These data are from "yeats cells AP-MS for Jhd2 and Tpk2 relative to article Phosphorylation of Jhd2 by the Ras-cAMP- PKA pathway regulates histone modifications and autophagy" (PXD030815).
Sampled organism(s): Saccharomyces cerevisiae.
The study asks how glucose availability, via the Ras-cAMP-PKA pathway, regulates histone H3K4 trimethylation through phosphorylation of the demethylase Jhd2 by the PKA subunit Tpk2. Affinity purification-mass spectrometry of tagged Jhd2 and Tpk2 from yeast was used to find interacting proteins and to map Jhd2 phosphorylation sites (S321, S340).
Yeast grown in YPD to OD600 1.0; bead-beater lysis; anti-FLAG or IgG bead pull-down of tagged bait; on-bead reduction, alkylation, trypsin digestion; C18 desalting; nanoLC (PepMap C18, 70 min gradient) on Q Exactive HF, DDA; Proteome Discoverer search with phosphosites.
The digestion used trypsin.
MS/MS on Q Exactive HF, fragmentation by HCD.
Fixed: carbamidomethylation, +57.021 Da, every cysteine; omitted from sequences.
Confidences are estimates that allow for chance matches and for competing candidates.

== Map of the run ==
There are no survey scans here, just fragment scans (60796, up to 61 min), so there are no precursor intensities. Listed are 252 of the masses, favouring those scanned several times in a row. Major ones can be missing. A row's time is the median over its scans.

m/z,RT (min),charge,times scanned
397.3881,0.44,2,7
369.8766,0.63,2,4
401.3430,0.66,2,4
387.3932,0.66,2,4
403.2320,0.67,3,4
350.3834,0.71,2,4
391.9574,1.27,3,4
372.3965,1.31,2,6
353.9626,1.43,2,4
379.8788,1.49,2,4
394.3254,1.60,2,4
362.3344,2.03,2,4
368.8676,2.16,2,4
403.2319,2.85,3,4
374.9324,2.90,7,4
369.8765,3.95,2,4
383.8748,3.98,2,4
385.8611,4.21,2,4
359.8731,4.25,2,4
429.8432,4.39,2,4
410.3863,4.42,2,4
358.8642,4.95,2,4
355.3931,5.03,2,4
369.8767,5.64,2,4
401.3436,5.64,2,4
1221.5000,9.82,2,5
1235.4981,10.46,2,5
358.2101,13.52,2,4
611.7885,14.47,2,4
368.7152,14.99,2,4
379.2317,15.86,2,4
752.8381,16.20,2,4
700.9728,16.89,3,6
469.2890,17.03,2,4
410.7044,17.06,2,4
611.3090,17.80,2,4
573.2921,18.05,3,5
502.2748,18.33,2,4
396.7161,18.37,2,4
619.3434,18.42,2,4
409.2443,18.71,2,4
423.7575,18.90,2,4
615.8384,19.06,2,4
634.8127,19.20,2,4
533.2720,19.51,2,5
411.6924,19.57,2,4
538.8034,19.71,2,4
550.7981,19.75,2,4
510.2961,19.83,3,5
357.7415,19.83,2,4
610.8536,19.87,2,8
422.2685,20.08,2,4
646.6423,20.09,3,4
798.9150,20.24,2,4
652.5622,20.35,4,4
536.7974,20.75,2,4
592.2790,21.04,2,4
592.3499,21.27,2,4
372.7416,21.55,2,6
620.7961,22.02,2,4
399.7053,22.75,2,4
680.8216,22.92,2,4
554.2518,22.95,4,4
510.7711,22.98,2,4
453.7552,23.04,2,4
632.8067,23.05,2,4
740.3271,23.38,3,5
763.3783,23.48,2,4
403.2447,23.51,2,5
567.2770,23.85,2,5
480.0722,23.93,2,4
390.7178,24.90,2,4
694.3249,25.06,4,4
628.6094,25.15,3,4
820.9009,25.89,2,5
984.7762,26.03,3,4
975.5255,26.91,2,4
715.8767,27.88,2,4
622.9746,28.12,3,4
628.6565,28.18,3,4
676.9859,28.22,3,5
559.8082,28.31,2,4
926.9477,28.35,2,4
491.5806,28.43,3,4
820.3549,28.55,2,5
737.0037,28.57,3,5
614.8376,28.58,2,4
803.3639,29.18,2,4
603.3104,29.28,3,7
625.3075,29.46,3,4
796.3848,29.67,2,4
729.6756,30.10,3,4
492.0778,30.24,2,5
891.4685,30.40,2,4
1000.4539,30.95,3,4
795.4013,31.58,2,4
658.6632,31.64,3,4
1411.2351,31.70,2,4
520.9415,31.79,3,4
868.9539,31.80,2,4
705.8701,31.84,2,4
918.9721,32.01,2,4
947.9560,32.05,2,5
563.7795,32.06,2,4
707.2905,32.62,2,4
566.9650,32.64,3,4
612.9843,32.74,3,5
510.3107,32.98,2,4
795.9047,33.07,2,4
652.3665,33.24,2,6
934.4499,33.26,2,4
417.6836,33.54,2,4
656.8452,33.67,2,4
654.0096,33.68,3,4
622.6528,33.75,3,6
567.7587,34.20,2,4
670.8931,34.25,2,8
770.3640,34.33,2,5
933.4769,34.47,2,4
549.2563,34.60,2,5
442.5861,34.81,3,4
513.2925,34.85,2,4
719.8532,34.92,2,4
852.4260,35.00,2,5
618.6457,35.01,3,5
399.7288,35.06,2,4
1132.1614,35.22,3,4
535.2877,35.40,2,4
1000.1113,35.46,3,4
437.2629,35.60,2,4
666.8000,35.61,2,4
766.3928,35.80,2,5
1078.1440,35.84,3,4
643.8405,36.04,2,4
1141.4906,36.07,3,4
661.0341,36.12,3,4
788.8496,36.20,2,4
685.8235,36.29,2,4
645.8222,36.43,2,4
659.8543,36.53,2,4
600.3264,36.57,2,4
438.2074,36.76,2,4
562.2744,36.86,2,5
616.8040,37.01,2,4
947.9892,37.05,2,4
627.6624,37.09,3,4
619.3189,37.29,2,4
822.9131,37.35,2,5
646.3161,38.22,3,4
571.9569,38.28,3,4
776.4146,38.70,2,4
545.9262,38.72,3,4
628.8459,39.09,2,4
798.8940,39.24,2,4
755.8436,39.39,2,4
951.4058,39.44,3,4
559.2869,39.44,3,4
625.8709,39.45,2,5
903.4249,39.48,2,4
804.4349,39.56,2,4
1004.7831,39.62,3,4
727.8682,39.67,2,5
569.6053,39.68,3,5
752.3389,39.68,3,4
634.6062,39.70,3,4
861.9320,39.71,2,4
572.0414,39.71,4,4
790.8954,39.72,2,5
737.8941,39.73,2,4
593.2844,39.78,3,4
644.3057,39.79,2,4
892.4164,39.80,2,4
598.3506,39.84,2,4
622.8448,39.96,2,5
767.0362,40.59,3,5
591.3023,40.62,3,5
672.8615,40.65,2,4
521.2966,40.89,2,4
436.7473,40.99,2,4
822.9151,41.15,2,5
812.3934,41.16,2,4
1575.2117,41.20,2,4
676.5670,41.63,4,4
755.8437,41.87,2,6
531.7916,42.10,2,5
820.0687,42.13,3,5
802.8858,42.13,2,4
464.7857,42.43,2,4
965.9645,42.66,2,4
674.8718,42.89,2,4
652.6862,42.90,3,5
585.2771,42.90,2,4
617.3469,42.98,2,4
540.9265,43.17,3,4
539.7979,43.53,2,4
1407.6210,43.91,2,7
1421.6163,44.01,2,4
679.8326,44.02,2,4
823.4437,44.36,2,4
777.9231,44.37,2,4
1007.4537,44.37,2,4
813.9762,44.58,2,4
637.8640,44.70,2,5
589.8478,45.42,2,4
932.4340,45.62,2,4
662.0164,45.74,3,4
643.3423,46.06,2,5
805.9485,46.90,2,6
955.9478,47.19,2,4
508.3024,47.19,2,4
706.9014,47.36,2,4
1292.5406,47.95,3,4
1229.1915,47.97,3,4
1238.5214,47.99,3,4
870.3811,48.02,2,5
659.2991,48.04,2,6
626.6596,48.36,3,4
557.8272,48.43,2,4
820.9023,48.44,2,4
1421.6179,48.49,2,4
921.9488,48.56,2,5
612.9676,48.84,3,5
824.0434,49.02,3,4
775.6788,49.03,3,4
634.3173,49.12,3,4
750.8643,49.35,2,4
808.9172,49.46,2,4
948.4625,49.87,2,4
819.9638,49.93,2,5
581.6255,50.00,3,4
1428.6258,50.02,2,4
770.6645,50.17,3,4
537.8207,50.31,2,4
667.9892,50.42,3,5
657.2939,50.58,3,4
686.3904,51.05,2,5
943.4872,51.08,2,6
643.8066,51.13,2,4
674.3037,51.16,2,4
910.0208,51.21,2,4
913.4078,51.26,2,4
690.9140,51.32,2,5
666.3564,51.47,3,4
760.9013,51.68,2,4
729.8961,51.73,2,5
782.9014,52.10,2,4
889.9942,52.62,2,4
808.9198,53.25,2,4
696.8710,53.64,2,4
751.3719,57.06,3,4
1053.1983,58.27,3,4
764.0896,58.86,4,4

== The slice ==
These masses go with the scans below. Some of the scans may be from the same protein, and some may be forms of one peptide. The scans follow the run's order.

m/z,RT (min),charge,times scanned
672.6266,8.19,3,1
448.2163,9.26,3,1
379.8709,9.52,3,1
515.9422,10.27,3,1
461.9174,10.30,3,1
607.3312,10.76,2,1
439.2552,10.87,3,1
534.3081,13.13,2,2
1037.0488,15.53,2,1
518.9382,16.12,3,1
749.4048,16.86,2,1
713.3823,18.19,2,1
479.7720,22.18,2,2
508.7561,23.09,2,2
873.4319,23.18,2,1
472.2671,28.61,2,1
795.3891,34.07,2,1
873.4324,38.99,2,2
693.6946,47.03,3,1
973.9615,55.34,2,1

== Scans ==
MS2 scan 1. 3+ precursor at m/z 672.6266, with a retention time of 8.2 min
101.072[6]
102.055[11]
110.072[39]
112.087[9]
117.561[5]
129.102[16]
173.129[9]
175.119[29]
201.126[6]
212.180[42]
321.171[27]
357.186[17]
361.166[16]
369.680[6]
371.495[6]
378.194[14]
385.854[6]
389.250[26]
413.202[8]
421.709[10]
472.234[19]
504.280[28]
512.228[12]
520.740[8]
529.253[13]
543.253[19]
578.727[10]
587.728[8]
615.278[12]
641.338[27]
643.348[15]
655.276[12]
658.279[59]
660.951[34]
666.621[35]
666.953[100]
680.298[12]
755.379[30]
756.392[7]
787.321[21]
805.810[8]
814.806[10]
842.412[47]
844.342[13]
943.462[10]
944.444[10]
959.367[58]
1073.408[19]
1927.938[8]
Explained peaks:
y_1 +R	175.119
y_3 +TL	389.250
y_4 +D	504.280
y_5 +H	641.338
y_5++	321.171
y_6 +N	755.379
y_6++	378.194
y_7 +S	842.412
y_7++	421.709
y_8 +T	943.462
y_8++	472.234
y_9++ +N	529.253
y_11++ +GD	615.278
b_3 +RAE	357.186
b_5 +GE	543.253
b_6 +D	658.279
b_7 +E	787.321
b_8 +G	844.342
b_9 +D	959.367
b_10 +N	1073.408
b_11++ +T	587.728
y_6-NH3++	369.680
y_9-NH3++	520.740
b_11-H2O++	578.727
prec-H2O+++	666.621
prec-NH3+++	666.953
immonium E	102.055
immonium H	110.072
immonium R-NH3	112.087
Matches:
1) RAEGEDEGDNTSNHDTLR - 0.99
From: Uncharacterized membrane protein YCR061W (YCR061W, P25639)

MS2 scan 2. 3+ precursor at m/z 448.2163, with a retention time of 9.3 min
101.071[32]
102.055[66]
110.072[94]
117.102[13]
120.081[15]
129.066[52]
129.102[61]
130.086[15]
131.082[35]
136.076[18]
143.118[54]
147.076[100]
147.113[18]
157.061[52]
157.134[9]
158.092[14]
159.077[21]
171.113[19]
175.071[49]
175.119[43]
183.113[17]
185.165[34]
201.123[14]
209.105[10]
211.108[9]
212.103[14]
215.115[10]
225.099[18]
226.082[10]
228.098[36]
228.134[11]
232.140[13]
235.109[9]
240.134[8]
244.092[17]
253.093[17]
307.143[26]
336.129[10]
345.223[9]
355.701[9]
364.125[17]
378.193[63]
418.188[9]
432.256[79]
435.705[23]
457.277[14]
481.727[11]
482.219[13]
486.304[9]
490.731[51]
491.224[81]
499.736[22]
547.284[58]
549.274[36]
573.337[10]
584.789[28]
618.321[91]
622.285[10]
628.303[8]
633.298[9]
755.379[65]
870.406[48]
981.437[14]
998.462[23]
Explained peaks:
y_1 +R	175.119
y_2 +G	232.140
y_3 +L	345.223
y_4 +S	432.256
y_5 +D	547.284
y_6 +A	618.321
y_7 +H	755.379
y_7++	378.193
y_8 +D	870.406
y_8++	435.705
y_9 +Q	998.462
y_9++	499.736
y_10++ +V	549.274
y_11++ +A	584.789
y_12++ +S	628.303
b_2 +SS	175.071
y_1-NH3	158.092
y_2-NH3	215.115
y_9-NH3	981.437
y_9-H2O++	490.731
y_9-NH3++	491.224
b_2-H2O	157.061
b_3-H2O	228.098
a_2	147.076
internal SA-CO	131.082
internal AV-CO	143.118
internal SA	159.077
internal AV	171.113
internal SL-H2O	183.113
internal SL	201.123
internal HA	209.105
internal DH-CO	225.099
internal VQ	228.134
internal QD	244.092
internal DH	253.093
immonium Q	101.071
immonium H	110.072
Matches:
1) SSAVQDHADSLGR - 0.99
From: 2-isopropylmalate synthase (LEU4, P06208)

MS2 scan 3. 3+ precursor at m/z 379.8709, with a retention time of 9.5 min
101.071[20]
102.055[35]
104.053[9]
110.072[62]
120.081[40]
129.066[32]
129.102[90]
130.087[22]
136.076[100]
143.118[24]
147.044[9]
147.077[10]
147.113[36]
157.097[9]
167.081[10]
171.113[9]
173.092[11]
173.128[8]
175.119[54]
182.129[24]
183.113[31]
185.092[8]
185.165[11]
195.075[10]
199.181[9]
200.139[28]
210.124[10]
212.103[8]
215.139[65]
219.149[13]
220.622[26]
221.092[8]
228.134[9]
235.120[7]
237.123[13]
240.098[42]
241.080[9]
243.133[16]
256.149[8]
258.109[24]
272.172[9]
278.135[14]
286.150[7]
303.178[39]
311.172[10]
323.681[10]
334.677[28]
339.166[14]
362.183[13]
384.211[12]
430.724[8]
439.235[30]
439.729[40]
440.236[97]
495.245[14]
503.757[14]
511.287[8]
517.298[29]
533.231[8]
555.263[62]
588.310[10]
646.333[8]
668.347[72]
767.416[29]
Explained peaks:
y_1 +R	175.119
y_2 +Q	303.178
y_3 +H	440.236
y_3++	220.622
y_4 +D	555.263
y_4++	278.135
y_5 +L	668.347
y_5++	334.677
y_6 +V	767.416
y_6++	384.211
b_2 +LE	243.133
y_2-NH3	286.150
y_7-H2O++	439.235
y_7-NH3++	439.729
y_8-H2O++	503.757
a_2	215.139
internal QV-CO	200.139
internal QV	228.134
internal EQ-H2O	240.098
internal EQ	258.109
immonium Q	101.071
immonium E	102.055
immonium H	110.072
Matches:
1) LEQVLDHQR - 0.99
From: Large ribosomal subunit protein uL22A (RPL17A, P05740)

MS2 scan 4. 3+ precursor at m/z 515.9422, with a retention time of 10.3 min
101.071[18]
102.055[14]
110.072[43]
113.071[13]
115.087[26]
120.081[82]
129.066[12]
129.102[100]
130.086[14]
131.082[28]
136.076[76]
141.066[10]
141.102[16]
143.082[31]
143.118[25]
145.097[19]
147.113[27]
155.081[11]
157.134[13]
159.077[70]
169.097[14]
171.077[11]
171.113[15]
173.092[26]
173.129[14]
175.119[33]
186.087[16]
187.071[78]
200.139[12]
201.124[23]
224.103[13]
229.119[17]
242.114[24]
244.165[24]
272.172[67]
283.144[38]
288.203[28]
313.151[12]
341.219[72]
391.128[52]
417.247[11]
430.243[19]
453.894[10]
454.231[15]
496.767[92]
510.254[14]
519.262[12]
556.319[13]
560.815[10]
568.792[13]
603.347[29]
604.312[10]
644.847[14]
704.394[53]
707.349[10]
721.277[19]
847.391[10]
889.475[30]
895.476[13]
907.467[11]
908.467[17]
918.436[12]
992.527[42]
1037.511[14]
Explained peaks:
y_1 +R	175.119
y_2 +P	272.172
y_5 +GLN	556.319
y_8 +PNQ	895.476
y_9 +P	992.527
y_9++	496.767
y_10++ +K	560.815
y_12+++ +PA	430.243
b_2 +DA	187.071
a_2	159.077
immonium Q	101.071
Matches:
1) DAAPAKPPNQGLNPR - 0.99
From: DASH complex subunit DUO1 (DUO1, P53168)

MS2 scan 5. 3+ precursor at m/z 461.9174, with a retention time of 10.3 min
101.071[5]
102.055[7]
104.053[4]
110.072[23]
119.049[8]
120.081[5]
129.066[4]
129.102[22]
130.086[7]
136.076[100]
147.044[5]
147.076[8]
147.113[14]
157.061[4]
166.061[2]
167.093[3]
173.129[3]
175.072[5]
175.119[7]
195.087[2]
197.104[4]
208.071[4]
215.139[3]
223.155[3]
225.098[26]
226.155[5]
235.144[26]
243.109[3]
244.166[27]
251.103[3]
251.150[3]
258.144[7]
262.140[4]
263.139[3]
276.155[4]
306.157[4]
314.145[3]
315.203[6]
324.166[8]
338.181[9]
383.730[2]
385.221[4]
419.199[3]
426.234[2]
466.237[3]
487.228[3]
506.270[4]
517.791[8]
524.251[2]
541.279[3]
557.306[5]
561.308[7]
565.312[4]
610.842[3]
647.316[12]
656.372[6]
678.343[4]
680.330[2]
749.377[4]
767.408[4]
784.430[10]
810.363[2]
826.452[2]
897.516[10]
Explained peaks:
y_1 +K	147.113
y_2 +P	244.166
y_3 +A	315.203
y_5 +NQ	557.306
y_6 +V	656.372
y_7 +Q	784.430
y_8 +I	897.516
y_9++ +H	517.791
y_10++ +S	561.308
y_11++ +V	610.842
b_2 +YV	263.139
b_4 +SH	487.228
y_1-H2O	129.102
y_1-NH3	130.086
y_2-H2O	226.155
y_4-NH3	426.234
y_7-NH3	767.408
a_2	235.144
internal SH-CO	197.104
internal HI-CO	223.155
internal SH	225.098
internal NQ	243.109
internal HI	251.150
internal VSH-H2O	306.157
internal NQA	314.145
internal VSH	324.166
internal SHI	338.181
immonium Q	101.071
immonium H	110.072
immonium Y	136.076
Matches:
1) YVSHIQVNQAPK - 0.99
From: Large ribosomal subunit protein uL22A (RPL17A, P05740) (or a close relative)

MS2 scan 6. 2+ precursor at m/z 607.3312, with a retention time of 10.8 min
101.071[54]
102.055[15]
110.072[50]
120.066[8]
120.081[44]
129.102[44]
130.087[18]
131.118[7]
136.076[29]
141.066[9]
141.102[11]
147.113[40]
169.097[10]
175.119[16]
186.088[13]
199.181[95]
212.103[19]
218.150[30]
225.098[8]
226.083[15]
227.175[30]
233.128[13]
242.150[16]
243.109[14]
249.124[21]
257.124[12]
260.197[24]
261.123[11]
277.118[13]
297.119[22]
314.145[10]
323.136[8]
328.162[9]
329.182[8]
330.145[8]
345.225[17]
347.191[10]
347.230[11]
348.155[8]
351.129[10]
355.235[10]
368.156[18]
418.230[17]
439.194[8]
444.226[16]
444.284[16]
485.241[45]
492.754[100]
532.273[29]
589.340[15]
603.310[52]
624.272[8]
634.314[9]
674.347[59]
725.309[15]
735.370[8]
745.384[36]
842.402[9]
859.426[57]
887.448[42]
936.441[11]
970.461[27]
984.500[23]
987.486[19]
Explained peaks:
y_1 +K	147.113
y_2 +A	218.150
y_3 +E	347.191
y_4 +A	418.230
y_5 +N	532.273
y_6 +A	603.310
y_7 +A	674.347
y_8 +A	745.384
y_9 +N	859.426
y_10 +Q	987.486
b_2 +LL	227.175
b_3 +Q	355.235
y_1-H2O	129.102
y_1-NH3	130.087
y_3-H2O	329.182
y_9-NH3	842.402
y_10-NH3	970.461
y_10-H2O++	485.241
a_2	199.181
internal NA	186.088
internal LQ	242.150
internal QN	243.109
internal NAA	257.124
internal QNA	314.145
internal NAAA	328.162
immonium Q	101.071
immonium E	102.055
Matches:
1) LLQNAAANAEAK - 0.99
From: Large ribosomal subunit protein uL22A (RPL17A, P05740) (or a close relative)

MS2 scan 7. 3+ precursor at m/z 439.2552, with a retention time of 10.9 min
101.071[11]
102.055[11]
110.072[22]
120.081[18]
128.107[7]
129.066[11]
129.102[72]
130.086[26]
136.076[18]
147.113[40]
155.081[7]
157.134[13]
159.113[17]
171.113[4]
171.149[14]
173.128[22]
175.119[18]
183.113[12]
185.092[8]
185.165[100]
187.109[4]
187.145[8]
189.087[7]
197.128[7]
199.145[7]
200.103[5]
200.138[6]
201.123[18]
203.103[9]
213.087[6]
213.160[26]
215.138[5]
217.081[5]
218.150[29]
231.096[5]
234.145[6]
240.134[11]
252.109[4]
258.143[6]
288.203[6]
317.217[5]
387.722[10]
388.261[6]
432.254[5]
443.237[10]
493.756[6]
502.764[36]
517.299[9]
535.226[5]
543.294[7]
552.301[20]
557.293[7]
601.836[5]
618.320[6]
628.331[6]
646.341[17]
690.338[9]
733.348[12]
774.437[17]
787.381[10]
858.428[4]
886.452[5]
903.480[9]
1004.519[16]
Explained peaks:
y_1 +K	147.113
y_2 +A	218.150
y_3 +V	317.217
y_3++	159.113
y_5 +EA	517.299
y_6 +E	646.341
y_7 +K	774.437
y_7++	387.722
y_8 +E	903.480
y_9 +T	1004.519
y_9++	502.764
y_10++ +V	552.301
y_11++ +V	601.836
b_2 +LV	213.160
y_1-H2O	129.102
y_1-NH3	130.086
y_2-H2O	200.138
y_2-NH3	201.123
y_6-H2O	628.331
y_8-NH3	886.452
y_8-H2O++	443.237
y_9-H2O++	493.756
y_10-H2O++	543.294
a_2	185.165
internal AV	171.113
internal VV-CO	171.149
internal VV	199.145
internal TE-CO	203.103
internal TE-H2O	213.087
internal TE	231.096
internal EK-H2O	240.134
internal EK	258.143
immonium E	102.055
Matches:
1) LVVTEKEEAVAK - 0.99
From: Large ribosomal subunit protein uL22A (RPL17A, P05740) (or a close relative)

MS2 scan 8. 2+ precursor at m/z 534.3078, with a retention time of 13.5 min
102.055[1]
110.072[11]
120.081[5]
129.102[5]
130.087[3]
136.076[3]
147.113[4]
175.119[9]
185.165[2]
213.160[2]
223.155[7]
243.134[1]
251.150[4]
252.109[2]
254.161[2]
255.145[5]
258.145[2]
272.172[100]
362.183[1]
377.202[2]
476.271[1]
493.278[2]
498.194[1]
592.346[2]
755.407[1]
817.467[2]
Explained peaks:
y_1 +K	147.113
y_3 +TE	377.202
y_4 +V	476.271
y_7 +ELV	817.467
b_2 +HI	251.150
b_4 +EL	493.278
b_5 +V	592.346
y_1-H2O	129.102
y_1-NH3	130.087
y_2-H2O	258.145
b_3-H2O	362.183
a_2	223.155
immonium E	102.055
immonium H	110.072
Matches:
1) HIELVVTEK - 0.99
From: Large ribosomal subunit protein uL22A (RPL17A, P05740) (or a close relative)

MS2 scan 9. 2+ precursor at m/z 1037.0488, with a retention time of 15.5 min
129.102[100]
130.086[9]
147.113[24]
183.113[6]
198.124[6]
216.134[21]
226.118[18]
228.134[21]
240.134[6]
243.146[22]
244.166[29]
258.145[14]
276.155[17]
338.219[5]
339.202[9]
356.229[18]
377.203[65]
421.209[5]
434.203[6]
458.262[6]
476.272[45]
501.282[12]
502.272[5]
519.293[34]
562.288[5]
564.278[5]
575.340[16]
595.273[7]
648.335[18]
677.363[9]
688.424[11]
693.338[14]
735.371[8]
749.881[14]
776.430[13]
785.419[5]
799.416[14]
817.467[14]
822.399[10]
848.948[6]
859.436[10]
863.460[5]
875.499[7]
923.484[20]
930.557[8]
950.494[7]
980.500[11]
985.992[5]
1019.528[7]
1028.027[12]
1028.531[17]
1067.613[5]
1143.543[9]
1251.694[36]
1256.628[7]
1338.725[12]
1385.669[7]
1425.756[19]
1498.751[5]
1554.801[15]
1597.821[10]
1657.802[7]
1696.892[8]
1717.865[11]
Against scan 8, this peptide measures about 1005.48 Da heavier. Recurring here: that scan's y_1, y_3, y_4 and y_7. Moved by the same mass: scan 8's b_2 to 1256.628 (b_11 here), b_4 to 1498.751 (b_13 here), b_5 to 1597.821 (b_14 here).
Explained peaks:
y_1 +K	147.113
y_2 +E	276.155
y_3 +T	377.203
y_4 +V	476.272
y_5 +V	575.340
y_6 +L	688.424
y_7 +E	817.467
y_8 +I	930.557
y_9 +H	1067.613
y_11 +PS	1251.694
y_12 +S	1338.725
y_13 +S	1425.756
y_14 +E	1554.801
y_15 +Y	1717.865
y_15++	859.436
y_16++ +K	923.484
y_17++ +N	980.500
b_2 +IN	228.134
b_3 +K	356.229
b_4 +Y	519.293
b_5 +E	648.335
b_6 +S	735.371
b_7 +S	822.399
b_10 +PSH	1143.543
b_11 +I	1256.628
b_12 +E	1385.669
b_12++	693.338
b_13 +L	1498.751
b_13++	749.881
b_14 +V	1597.821
b_14++	799.416
b_15 +V	1696.892
b_15++	848.948
y_1-H2O	129.102
y_1-NH3	130.086
y_2-H2O	258.145
y_4-H2O	458.262
b_3-H2O	338.219
b_3-NH3	339.202
b_4-H2O	501.282
prec-NH3++	1028.531
internal NK	243.146
internal KYE	421.209
internal PSHIE	564.278
internal PSHIEL	677.363
Matches:
1) INKYESSPSHIELVVTEK - 0.99
From: Large ribosomal subunit protein uL22A (RPL17A, P05740) (or a close relative)

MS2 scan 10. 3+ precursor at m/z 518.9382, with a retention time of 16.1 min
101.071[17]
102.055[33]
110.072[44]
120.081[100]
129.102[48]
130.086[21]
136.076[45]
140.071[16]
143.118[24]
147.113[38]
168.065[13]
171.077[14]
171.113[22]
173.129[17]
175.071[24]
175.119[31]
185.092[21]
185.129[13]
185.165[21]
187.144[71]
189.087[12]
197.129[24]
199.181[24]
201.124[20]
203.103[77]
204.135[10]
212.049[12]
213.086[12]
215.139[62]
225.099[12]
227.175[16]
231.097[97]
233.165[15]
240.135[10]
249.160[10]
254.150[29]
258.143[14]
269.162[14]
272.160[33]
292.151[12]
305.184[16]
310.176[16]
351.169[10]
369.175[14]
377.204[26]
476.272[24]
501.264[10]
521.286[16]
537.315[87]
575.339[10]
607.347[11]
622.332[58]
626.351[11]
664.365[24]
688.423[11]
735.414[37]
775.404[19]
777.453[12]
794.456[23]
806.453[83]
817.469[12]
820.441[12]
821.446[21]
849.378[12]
Relative to scan 8, this peptide measures about 487.19 Da heavier. Recurring here: scan 8's y_1, y_3, y_4 and y_7.
Explained peaks:
y_1 +K	147.113
y_3 +TE	377.204
y_4 +V	476.272
y_5 +V	575.339
y_6 +L	688.423
y_7 +E	817.469
y_11++	626.351
y_1-H2O	129.102
y_1-NH3	130.086
y_2-H2O	258.143
b_8-H2O	849.378
a_1	102.055
a_2	189.087
immonium H	110.072
Matches:
1) ESSPSHIELVVTEK - 0.99
From: Large ribosomal subunit protein uL22A (RPL17A, P05740) (or a close relative)

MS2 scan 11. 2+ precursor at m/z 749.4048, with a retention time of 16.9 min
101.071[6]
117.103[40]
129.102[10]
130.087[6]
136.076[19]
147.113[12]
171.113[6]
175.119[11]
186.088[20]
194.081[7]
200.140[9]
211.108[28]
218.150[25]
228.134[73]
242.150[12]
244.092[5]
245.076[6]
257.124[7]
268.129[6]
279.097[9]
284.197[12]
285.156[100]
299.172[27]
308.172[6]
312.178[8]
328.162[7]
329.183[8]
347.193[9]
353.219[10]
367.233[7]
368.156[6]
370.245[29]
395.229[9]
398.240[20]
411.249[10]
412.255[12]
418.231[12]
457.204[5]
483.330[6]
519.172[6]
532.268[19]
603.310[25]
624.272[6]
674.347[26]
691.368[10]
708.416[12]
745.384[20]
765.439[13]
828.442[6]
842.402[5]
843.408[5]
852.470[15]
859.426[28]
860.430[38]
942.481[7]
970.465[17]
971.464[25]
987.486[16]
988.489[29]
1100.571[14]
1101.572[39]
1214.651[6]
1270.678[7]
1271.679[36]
Compared with scan 6, this peptide measures about 284.15 Da heavier. Shared peaks include that scan's y_3, y_4, y_5, y_6, y_7, y_8, y_9 and y_10.
Explained peaks:
y_1 +K	147.113
y_2 +A	218.150
y_3 +E	347.193
y_4 +A	418.231
y_5 +N	532.268
y_6 +A	603.310
y_7 +A	674.347
y_8 +A	745.384
y_9 +N	859.426
y_10 +Q	987.486
y_11 +L	1100.571
y_13 +GL	1270.678
b_2 +VQ	228.134
b_3 +G	285.156
b_4 +L	398.240
y_1-H2O	129.102
y_1-NH3	130.087
y_3-H2O	329.183
y_9-NH3	842.402
y_10-NH3	970.465
b_2-NH3	211.108
b_3-NH3	268.129
a_2	200.140
a_4	370.245
internal GL	171.113
internal QG	186.088
internal LQ	242.150
internal NAA	257.124
internal GLL	284.197
internal QGL	299.172
internal NAAA	328.162
internal QGLL	412.255
immonium Q	101.071
y_9-NH3 isotope	843.408
Matches:
1) VQGLLQNAAANAEAK - 0.99
From: Large ribosomal subunit protein uL22A (RPL17A, P05740) (or a close relative)

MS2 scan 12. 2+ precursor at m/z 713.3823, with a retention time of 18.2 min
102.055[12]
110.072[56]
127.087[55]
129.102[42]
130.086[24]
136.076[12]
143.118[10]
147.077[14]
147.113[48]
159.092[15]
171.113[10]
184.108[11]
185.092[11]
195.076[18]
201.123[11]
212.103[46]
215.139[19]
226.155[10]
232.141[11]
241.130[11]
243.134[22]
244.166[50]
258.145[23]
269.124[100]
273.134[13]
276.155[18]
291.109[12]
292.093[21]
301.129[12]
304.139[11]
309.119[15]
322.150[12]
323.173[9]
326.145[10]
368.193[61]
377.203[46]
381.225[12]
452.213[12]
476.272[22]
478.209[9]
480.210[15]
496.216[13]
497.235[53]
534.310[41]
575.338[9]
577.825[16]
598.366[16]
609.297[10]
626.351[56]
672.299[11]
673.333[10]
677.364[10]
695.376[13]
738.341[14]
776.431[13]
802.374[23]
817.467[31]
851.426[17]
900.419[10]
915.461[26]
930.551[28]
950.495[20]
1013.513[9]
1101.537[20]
Compared with scan 10, this peptide measures about 129.04 Da lighter. The peaks in common include that scan's y_1, y_3, y_4, y_5, y_7 and y_11++.
Explained peaks:
y_1 +K	147.113
y_2 +E	276.155
y_3 +T	377.203
y_4 +V	476.272
y_5 +V	575.338
y_7 +EL	817.467
y_8 +I	930.551
y_9++ +H	534.310
y_10++ +S	577.825
y_11++ +P	626.351
b_5	496.216
b_6 +I	609.297
b_7 +E	738.341
b_8 +L	851.426
b_9 +V	950.495
y_1-H2O	129.102
y_1-NH3	130.086
y_2-H2O	258.145
b_5-H2O	478.209
a_2	147.077
internal PSH-H2O	304.139
internal PSH	322.150
internal PSHIEL	677.364
immonium E	102.055
immonium H	110.072
Matches:
1) SSPSHIELVVTEK - 0.99
From: Large ribosomal subunit protein uL22A (RPL17A, P05740) (or a close relative)

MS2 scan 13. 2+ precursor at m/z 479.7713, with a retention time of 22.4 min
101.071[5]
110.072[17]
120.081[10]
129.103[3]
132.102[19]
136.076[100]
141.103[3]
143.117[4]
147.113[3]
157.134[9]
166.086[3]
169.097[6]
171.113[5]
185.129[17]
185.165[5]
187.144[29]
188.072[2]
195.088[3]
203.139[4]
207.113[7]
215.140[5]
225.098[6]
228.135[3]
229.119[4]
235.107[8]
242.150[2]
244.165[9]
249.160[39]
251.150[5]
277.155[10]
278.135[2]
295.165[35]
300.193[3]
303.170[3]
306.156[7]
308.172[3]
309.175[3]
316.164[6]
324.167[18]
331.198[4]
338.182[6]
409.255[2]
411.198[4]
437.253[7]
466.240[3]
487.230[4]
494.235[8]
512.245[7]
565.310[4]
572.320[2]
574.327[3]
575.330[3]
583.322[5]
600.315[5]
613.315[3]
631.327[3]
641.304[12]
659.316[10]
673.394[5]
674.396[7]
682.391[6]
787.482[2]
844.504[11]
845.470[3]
Explained peaks:
y_5	583.322
y_6 +V	682.391
b_2 +LY	277.155
b_5 +VSH	600.315
y_2-H2O	228.135
y_2-NH3	229.119
y_5-H2O	565.310
a_2	249.160
a_5	572.320
internal VSH-H2O	306.156
internal VSH	324.167
internal SHI	338.182
internal VSHI	437.253
internal SHIQ	466.240
internal YVSH	487.230
immonium Q	101.071
immonium H	110.072
immonium Y	136.076
Matches:
1) LYVSHIQV - 0.40
From: Large ribosomal subunit protein uL22A (RPL17A, P05740) (or a close relative), if the peptide is right

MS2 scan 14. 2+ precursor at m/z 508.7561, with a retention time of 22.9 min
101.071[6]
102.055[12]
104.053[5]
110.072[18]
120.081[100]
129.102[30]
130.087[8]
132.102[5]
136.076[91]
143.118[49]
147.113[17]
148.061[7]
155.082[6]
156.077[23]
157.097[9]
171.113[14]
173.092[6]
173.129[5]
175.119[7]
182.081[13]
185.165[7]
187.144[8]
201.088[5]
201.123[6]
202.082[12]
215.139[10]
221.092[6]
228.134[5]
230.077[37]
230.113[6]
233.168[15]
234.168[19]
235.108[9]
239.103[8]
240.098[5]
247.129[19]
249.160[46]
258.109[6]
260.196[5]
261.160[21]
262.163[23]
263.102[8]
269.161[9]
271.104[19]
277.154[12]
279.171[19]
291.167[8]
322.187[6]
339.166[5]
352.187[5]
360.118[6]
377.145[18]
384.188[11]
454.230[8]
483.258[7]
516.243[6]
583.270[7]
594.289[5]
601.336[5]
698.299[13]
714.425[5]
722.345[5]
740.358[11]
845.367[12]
Explained peaks:
y_1 +H	156.077
y_2 +D	271.104
y_3 +L	384.188
y_4 +V	483.258
y_6 +EQ	740.358
b_2 +YL	277.154
y_5-NH3	594.289
y_6-H2O	722.345
b_4-H2O	516.243
a_2	249.160
immonium Q	101.071
immonium E	102.055
immonium H	110.072
immonium Y	136.076
Matches:
1) YLEQVLDH - 0.80
From: Large ribosomal subunit protein uL22A (RPL17A, P05740), if the peptide is right

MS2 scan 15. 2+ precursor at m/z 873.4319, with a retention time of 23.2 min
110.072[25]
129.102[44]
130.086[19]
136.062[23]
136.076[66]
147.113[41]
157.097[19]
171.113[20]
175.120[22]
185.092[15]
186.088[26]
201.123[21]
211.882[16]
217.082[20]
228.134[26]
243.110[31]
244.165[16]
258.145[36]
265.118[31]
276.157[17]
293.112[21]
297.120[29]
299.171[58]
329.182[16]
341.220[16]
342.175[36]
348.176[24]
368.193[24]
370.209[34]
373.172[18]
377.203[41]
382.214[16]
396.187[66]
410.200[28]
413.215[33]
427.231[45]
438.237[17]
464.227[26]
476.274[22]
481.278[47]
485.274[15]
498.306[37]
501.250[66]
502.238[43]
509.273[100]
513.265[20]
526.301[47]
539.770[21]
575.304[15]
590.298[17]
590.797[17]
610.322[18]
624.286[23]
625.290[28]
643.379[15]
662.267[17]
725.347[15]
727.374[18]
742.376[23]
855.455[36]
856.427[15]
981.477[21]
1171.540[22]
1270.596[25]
Explained peaks:
y_1 +K	147.113
y_2 +E	276.157
y_3 +T	377.203
y_4 +V	476.274
y_13++	727.374
b_2 +YE	293.112
b_10	1171.540
b_11 +V	1270.596
y_1-H2O	129.102
y_1-NH3	130.086
y_2-H2O	258.145
a_2	265.118
immonium H	110.072
immonium Y	136.076
Matches:
1) YES(fo)SPSHIELVVTEK - 0.10
2) YESS(fo)PSHIELVVTEK - 0.10
3) YESSPS(fo)HIELVVTEK - 0.10
Too few site-determining ions to place the modification firmly.
From: Large ribosomal subunit protein uL22A (RPL17A, P05740) (or a close relative), if the peptide is right

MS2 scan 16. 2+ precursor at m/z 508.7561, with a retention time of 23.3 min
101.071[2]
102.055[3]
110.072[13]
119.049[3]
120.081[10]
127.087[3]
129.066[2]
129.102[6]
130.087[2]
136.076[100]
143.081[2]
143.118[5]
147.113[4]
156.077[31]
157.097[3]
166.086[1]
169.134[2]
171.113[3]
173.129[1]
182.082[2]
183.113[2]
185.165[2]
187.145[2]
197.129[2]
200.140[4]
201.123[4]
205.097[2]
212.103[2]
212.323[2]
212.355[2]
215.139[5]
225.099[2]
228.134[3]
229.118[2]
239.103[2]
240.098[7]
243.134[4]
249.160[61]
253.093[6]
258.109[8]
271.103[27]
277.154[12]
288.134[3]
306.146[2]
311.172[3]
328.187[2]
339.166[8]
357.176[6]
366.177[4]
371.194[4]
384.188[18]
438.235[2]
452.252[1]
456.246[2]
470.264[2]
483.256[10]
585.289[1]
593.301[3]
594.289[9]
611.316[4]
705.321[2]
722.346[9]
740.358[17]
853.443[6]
Explained peaks:
y_1 +H	156.077
y_2 +D	271.103
y_3 +L	384.188
y_4 +V	483.256
y_5 +Q	611.316
y_6 +E	740.358
y_7 +L	853.443
b_2 +YL	277.154
y_2-H2O	253.093
y_3-H2O	366.177
y_5-H2O	593.301
y_5-NH3	594.289
y_6-H2O	722.346
a_2	249.160
internal QV-CO	200.140
internal LD-CO	201.123
internal LE-CO	215.139
internal QV	228.134
internal LD	229.118
internal EQ-H2O	240.098
internal LE	243.134
internal EQ	258.109
internal VLD	328.187
internal EQV-H2O	339.166
internal EQV	357.176
internal LEQ	371.194
internal QVLD	456.246
internal LEQV	470.264
immonium Q	101.071
immonium E	102.055
immonium H	110.072
immonium Y	136.076
Matches:
1) YLEQVLDH - 0.99
From: Large ribosomal subunit protein uL22A (RPL17A, P05740)

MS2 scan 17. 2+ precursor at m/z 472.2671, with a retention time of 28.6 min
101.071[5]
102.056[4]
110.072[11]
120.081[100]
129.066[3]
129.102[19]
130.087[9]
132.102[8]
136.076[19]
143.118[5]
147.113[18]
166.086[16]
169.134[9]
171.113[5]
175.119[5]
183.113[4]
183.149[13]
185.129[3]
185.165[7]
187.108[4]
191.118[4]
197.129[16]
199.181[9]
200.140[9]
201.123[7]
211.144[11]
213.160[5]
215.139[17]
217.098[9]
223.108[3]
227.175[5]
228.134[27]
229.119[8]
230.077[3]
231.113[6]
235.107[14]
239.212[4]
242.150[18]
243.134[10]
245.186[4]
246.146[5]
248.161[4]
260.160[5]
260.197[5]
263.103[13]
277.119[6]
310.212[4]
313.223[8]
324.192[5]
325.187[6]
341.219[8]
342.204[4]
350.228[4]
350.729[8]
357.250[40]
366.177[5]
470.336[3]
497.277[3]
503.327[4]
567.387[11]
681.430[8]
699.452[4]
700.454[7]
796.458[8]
Explained peaks:
y_1 +K	147.113
y_2 +I	260.197
y_3 +P	357.250
y_4 +L	470.336
y_5 +P	567.387
y_6 +N	681.430
y_6++	341.219
y_7 +D	796.458
b_2 +FD	263.103
y_1-H2O	129.102
y_1-NH3	130.087
a_2	235.107
internal NPL	325.187
immonium F	120.081
Matches:
1) FDNPLPIK - 0.99
From: Transcriptional regulatory protein SIN3 (SIN3, P22579)

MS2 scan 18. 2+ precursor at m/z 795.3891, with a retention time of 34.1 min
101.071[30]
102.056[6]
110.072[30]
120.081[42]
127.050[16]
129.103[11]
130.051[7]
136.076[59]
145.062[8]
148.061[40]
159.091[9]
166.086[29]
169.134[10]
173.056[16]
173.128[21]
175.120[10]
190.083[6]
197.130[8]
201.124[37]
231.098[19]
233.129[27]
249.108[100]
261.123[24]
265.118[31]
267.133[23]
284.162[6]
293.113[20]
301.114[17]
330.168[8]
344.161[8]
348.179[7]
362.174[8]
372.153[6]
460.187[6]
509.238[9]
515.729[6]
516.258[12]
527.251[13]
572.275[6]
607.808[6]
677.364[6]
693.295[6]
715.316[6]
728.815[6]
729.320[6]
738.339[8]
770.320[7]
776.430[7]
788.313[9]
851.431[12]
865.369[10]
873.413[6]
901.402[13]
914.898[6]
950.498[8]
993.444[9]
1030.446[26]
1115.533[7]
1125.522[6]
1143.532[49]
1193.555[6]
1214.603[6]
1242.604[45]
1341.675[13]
Explained peaks:
y_1 +E	148.061
y_2 +T	249.108
y_3 +V	348.179
b_2 +YE	293.113
b_7	788.313
b_8 +I	901.402
b_9 +E	1030.446
b_9++	515.729
b_10 +L	1143.532
b_10++	572.275
b_11 +V	1242.604
b_12 +V	1341.675
y_1-H2O	130.051
y_2-H2O	231.098
y_3-H2O	330.168
b_7-H2O	770.320
b_10-H2O	1125.522
a_2	265.118
a_8	873.413
a_10	1115.533
a_11	1214.603
internal VT-CO	173.128
internal VT	201.124
internal PSHIEL	677.364
immonium E	102.056
immonium H	110.072
immonium Y	136.076
Matches:
1) YESSPSHIELVVTE - 0.99
From: Large ribosomal subunit protein uL22A (RPL17A, P05740) (or a close relative)

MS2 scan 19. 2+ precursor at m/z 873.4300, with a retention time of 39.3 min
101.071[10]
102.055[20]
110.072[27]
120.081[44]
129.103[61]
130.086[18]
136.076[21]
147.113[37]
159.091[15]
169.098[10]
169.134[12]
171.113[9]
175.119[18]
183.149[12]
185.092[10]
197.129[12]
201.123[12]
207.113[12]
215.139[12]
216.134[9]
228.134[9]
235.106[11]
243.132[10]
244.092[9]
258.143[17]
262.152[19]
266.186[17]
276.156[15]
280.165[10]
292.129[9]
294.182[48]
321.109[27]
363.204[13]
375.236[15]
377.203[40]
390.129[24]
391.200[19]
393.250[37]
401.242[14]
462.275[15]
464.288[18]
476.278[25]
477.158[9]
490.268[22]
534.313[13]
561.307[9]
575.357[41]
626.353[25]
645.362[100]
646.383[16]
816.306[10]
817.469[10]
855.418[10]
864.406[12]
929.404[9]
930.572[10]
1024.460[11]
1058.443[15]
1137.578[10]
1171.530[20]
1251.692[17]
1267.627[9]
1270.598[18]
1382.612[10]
Compared with scan 10, this peptide measures about 191.05 Da heavier. Shared peaks include scan 10's y_1, y_3, y_7 and y_11++.
Explained peaks:
y_1 +K	147.113
y_2 +E	276.156
y_3 +T	377.203
y_7	817.469
y_9++ +HI	534.313
y_11 +PS	1251.692
y_11++	626.353
b_2 +(fo)-YE	321.109
b_8	929.404
b_9 +E	1058.443
b_10 +L	1171.530
b_11 +V	1270.598
y_1-H2O	129.103
y_1-NH3	130.086
y_2-H2O	258.143
b_3-H2O	390.129
b_4-H2O	477.158
immonium E	102.055
immonium H	110.072
immonium Y	136.076
Matches:
1) (fo)-YESSPSHIELVVTEK - 0.85
From: Large ribosomal subunit protein uL22A (RPL17A, P05740) (or a close relative)

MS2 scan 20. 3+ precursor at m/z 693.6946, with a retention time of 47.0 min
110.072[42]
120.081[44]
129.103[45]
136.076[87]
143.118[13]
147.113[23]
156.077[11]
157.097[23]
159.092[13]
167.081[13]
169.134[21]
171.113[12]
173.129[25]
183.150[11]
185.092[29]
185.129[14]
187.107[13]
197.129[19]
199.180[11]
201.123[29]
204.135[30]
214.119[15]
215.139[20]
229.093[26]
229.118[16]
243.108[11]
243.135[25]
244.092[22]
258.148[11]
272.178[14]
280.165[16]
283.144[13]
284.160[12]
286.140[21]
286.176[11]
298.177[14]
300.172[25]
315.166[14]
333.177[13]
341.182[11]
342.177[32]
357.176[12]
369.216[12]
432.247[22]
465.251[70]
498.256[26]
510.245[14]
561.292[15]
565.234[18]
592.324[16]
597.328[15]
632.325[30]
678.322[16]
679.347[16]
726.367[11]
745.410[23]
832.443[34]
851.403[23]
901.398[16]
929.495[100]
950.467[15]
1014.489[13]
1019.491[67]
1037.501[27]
Explained peaks:
y_1 +K	147.113
y_2 +G	204.135
y_3 +E	333.177
y_4 +V	432.247
y_5 +E	561.292
y_6 +A	632.325
y_7 +L	745.410
y_8 +S	832.443
y_9 +P	929.495
y_9++	465.251
b_2 +NN	229.093
b_3 +I	342.177
b_5 +IH	592.324
b_6 +S	679.347
b_8 +GD	851.403
b_9 +V	950.467
b_10 +S	1037.501
y_1-H2O	129.103
y_2-NH3	187.107
y_3-H2O	315.166
b_10-H2O	1019.491
b_10-H2O++	510.245
internal PS-CO	157.097
internal PS-H2O	167.081
internal SI-CO	173.129
internal PS	185.092
internal LA	185.129
internal SI	201.123
internal EV	229.118
internal SIP-H2O	280.165
internal VEG	286.140
internal SIP	298.177
internal PSLA	369.216
internal PSLAE	498.256
internal PSLAEV	597.328
immonium H	110.072
Matches:
1) NNIIHSGDVSIPSLAEVEGK - 0.99
From: 2-isopropylmalate synthase (LEU4, P06208)

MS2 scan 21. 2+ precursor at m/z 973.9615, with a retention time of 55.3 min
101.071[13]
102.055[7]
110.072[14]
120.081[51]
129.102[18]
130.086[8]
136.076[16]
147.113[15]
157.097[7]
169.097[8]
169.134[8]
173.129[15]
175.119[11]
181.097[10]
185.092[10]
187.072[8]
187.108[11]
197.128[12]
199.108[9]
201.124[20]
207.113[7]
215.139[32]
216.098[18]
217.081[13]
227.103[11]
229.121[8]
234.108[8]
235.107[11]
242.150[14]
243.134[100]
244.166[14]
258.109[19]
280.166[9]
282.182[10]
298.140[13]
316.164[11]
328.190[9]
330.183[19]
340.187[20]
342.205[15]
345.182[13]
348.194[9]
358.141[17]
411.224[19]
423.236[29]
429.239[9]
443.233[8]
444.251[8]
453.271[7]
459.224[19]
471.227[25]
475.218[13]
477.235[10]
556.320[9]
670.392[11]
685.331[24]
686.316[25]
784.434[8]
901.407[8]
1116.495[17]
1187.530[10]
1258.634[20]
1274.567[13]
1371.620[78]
Explained peaks:
y_1 +R	175.119
y_3 +FT	423.236
y_5 +FD	685.331
y_7 +TD	901.407
y_9 +SQ	1116.495
y_10 +A	1187.530
y_11 +S	1274.567
y_12 +P	1371.620
y_12++	686.316
b_2 +IE	243.134
b_3 +V	342.205
b_4 +S	429.239
b_4-H2O	411.224
a_2	215.139
internal PS-CO	157.097
internal VS-H2O	169.097
internal PS	185.092
internal VS	187.108
internal EV-CO	201.124
internal SF-CO	207.113
internal SQ	216.098
internal TD	217.081
internal EV	229.121
internal SF	235.107
immonium Q	101.071
immonium E	102.055
immonium F	120.081
Matches:
1) IEVSFPSASQTDFDFTR - 0.99
From: 2-isopropylmalate synthase (LEU4, P06208) (or a close relative)

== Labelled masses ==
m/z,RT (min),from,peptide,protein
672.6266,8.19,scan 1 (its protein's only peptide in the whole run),RAEGEDEGDNTSNHDTLR,YCR061W (rests on one peptide)
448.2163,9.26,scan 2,SSAVQDHADSLGR,LEU4
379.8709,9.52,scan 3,LEQVLDHQR,RPL17A
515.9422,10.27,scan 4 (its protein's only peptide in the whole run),DAAPAKPPNQGLNPR,DUO1 (rests on one peptide)
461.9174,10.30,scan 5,YVSHIQVNQAPK,RPL17A (or a close relative)
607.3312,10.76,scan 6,LLQNAAANAEAK,RPL17A (or a close relative)
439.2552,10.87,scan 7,LVVTEKEEAVAK,RPL17A (or a close relative)
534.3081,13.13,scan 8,HIELVVTEK,RPL17A (or a close relative)
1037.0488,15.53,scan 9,INKYESSPSHIELVVTEK,RPL17A (or a close relative)
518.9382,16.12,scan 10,ESSPSHIELVVTEK,RPL17A (or a close relative)
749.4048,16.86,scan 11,VQGLLQNAAANAEAK,RPL17A (or a close relative)
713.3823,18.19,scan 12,SSPSHIELVVTEK,RPL17A (or a close relative)
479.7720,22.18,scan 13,LYVSHIQV (only a guess),"RPL17A (or a close relative), if the peptide is right"
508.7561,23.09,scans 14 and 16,YLEQVLDH,RPL17A
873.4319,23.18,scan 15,YES(fo)SPSHIELVVTEK (only a guess),"RPL17A (or a close relative), if the peptide is right"
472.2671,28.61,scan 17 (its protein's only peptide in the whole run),FDNPLPIK,SIN3 (rests on one peptide)
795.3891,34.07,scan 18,YESSPSHIELVVTE,RPL17A (or a close relative)
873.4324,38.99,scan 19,(fo)-YESSPSHIELVVTEK,RPL17A (or a close relative)
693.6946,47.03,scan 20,NNIIHSGDVSIPSLAEVEGK,LEU4
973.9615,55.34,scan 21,IEVSFPSASQTDFDFTR,LEU4 (or a close relative)

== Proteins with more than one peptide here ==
- Scans 2, 20 and 21: 3 peptides of 2-isopropylmalate synthase (LEU4, P06208). These scans cover residues 99-115, 443-455 and 592-611 of its 619 residues. 1 of the peptides could also come from a close relative.
- Scans 3, 5, 6, 7, 8, 9, 10, 11, 12, 16, 18 and 19: 12 peptides of Large ribosomal subunit protein uL22A (RPL17A, P05740). These scans cover residues 47-56, 91-105, 113-124 and 136-159 of its 184 residues. 10 of the peptides could also come from a close relative. Scans 13, 14 and 15 may belong here too.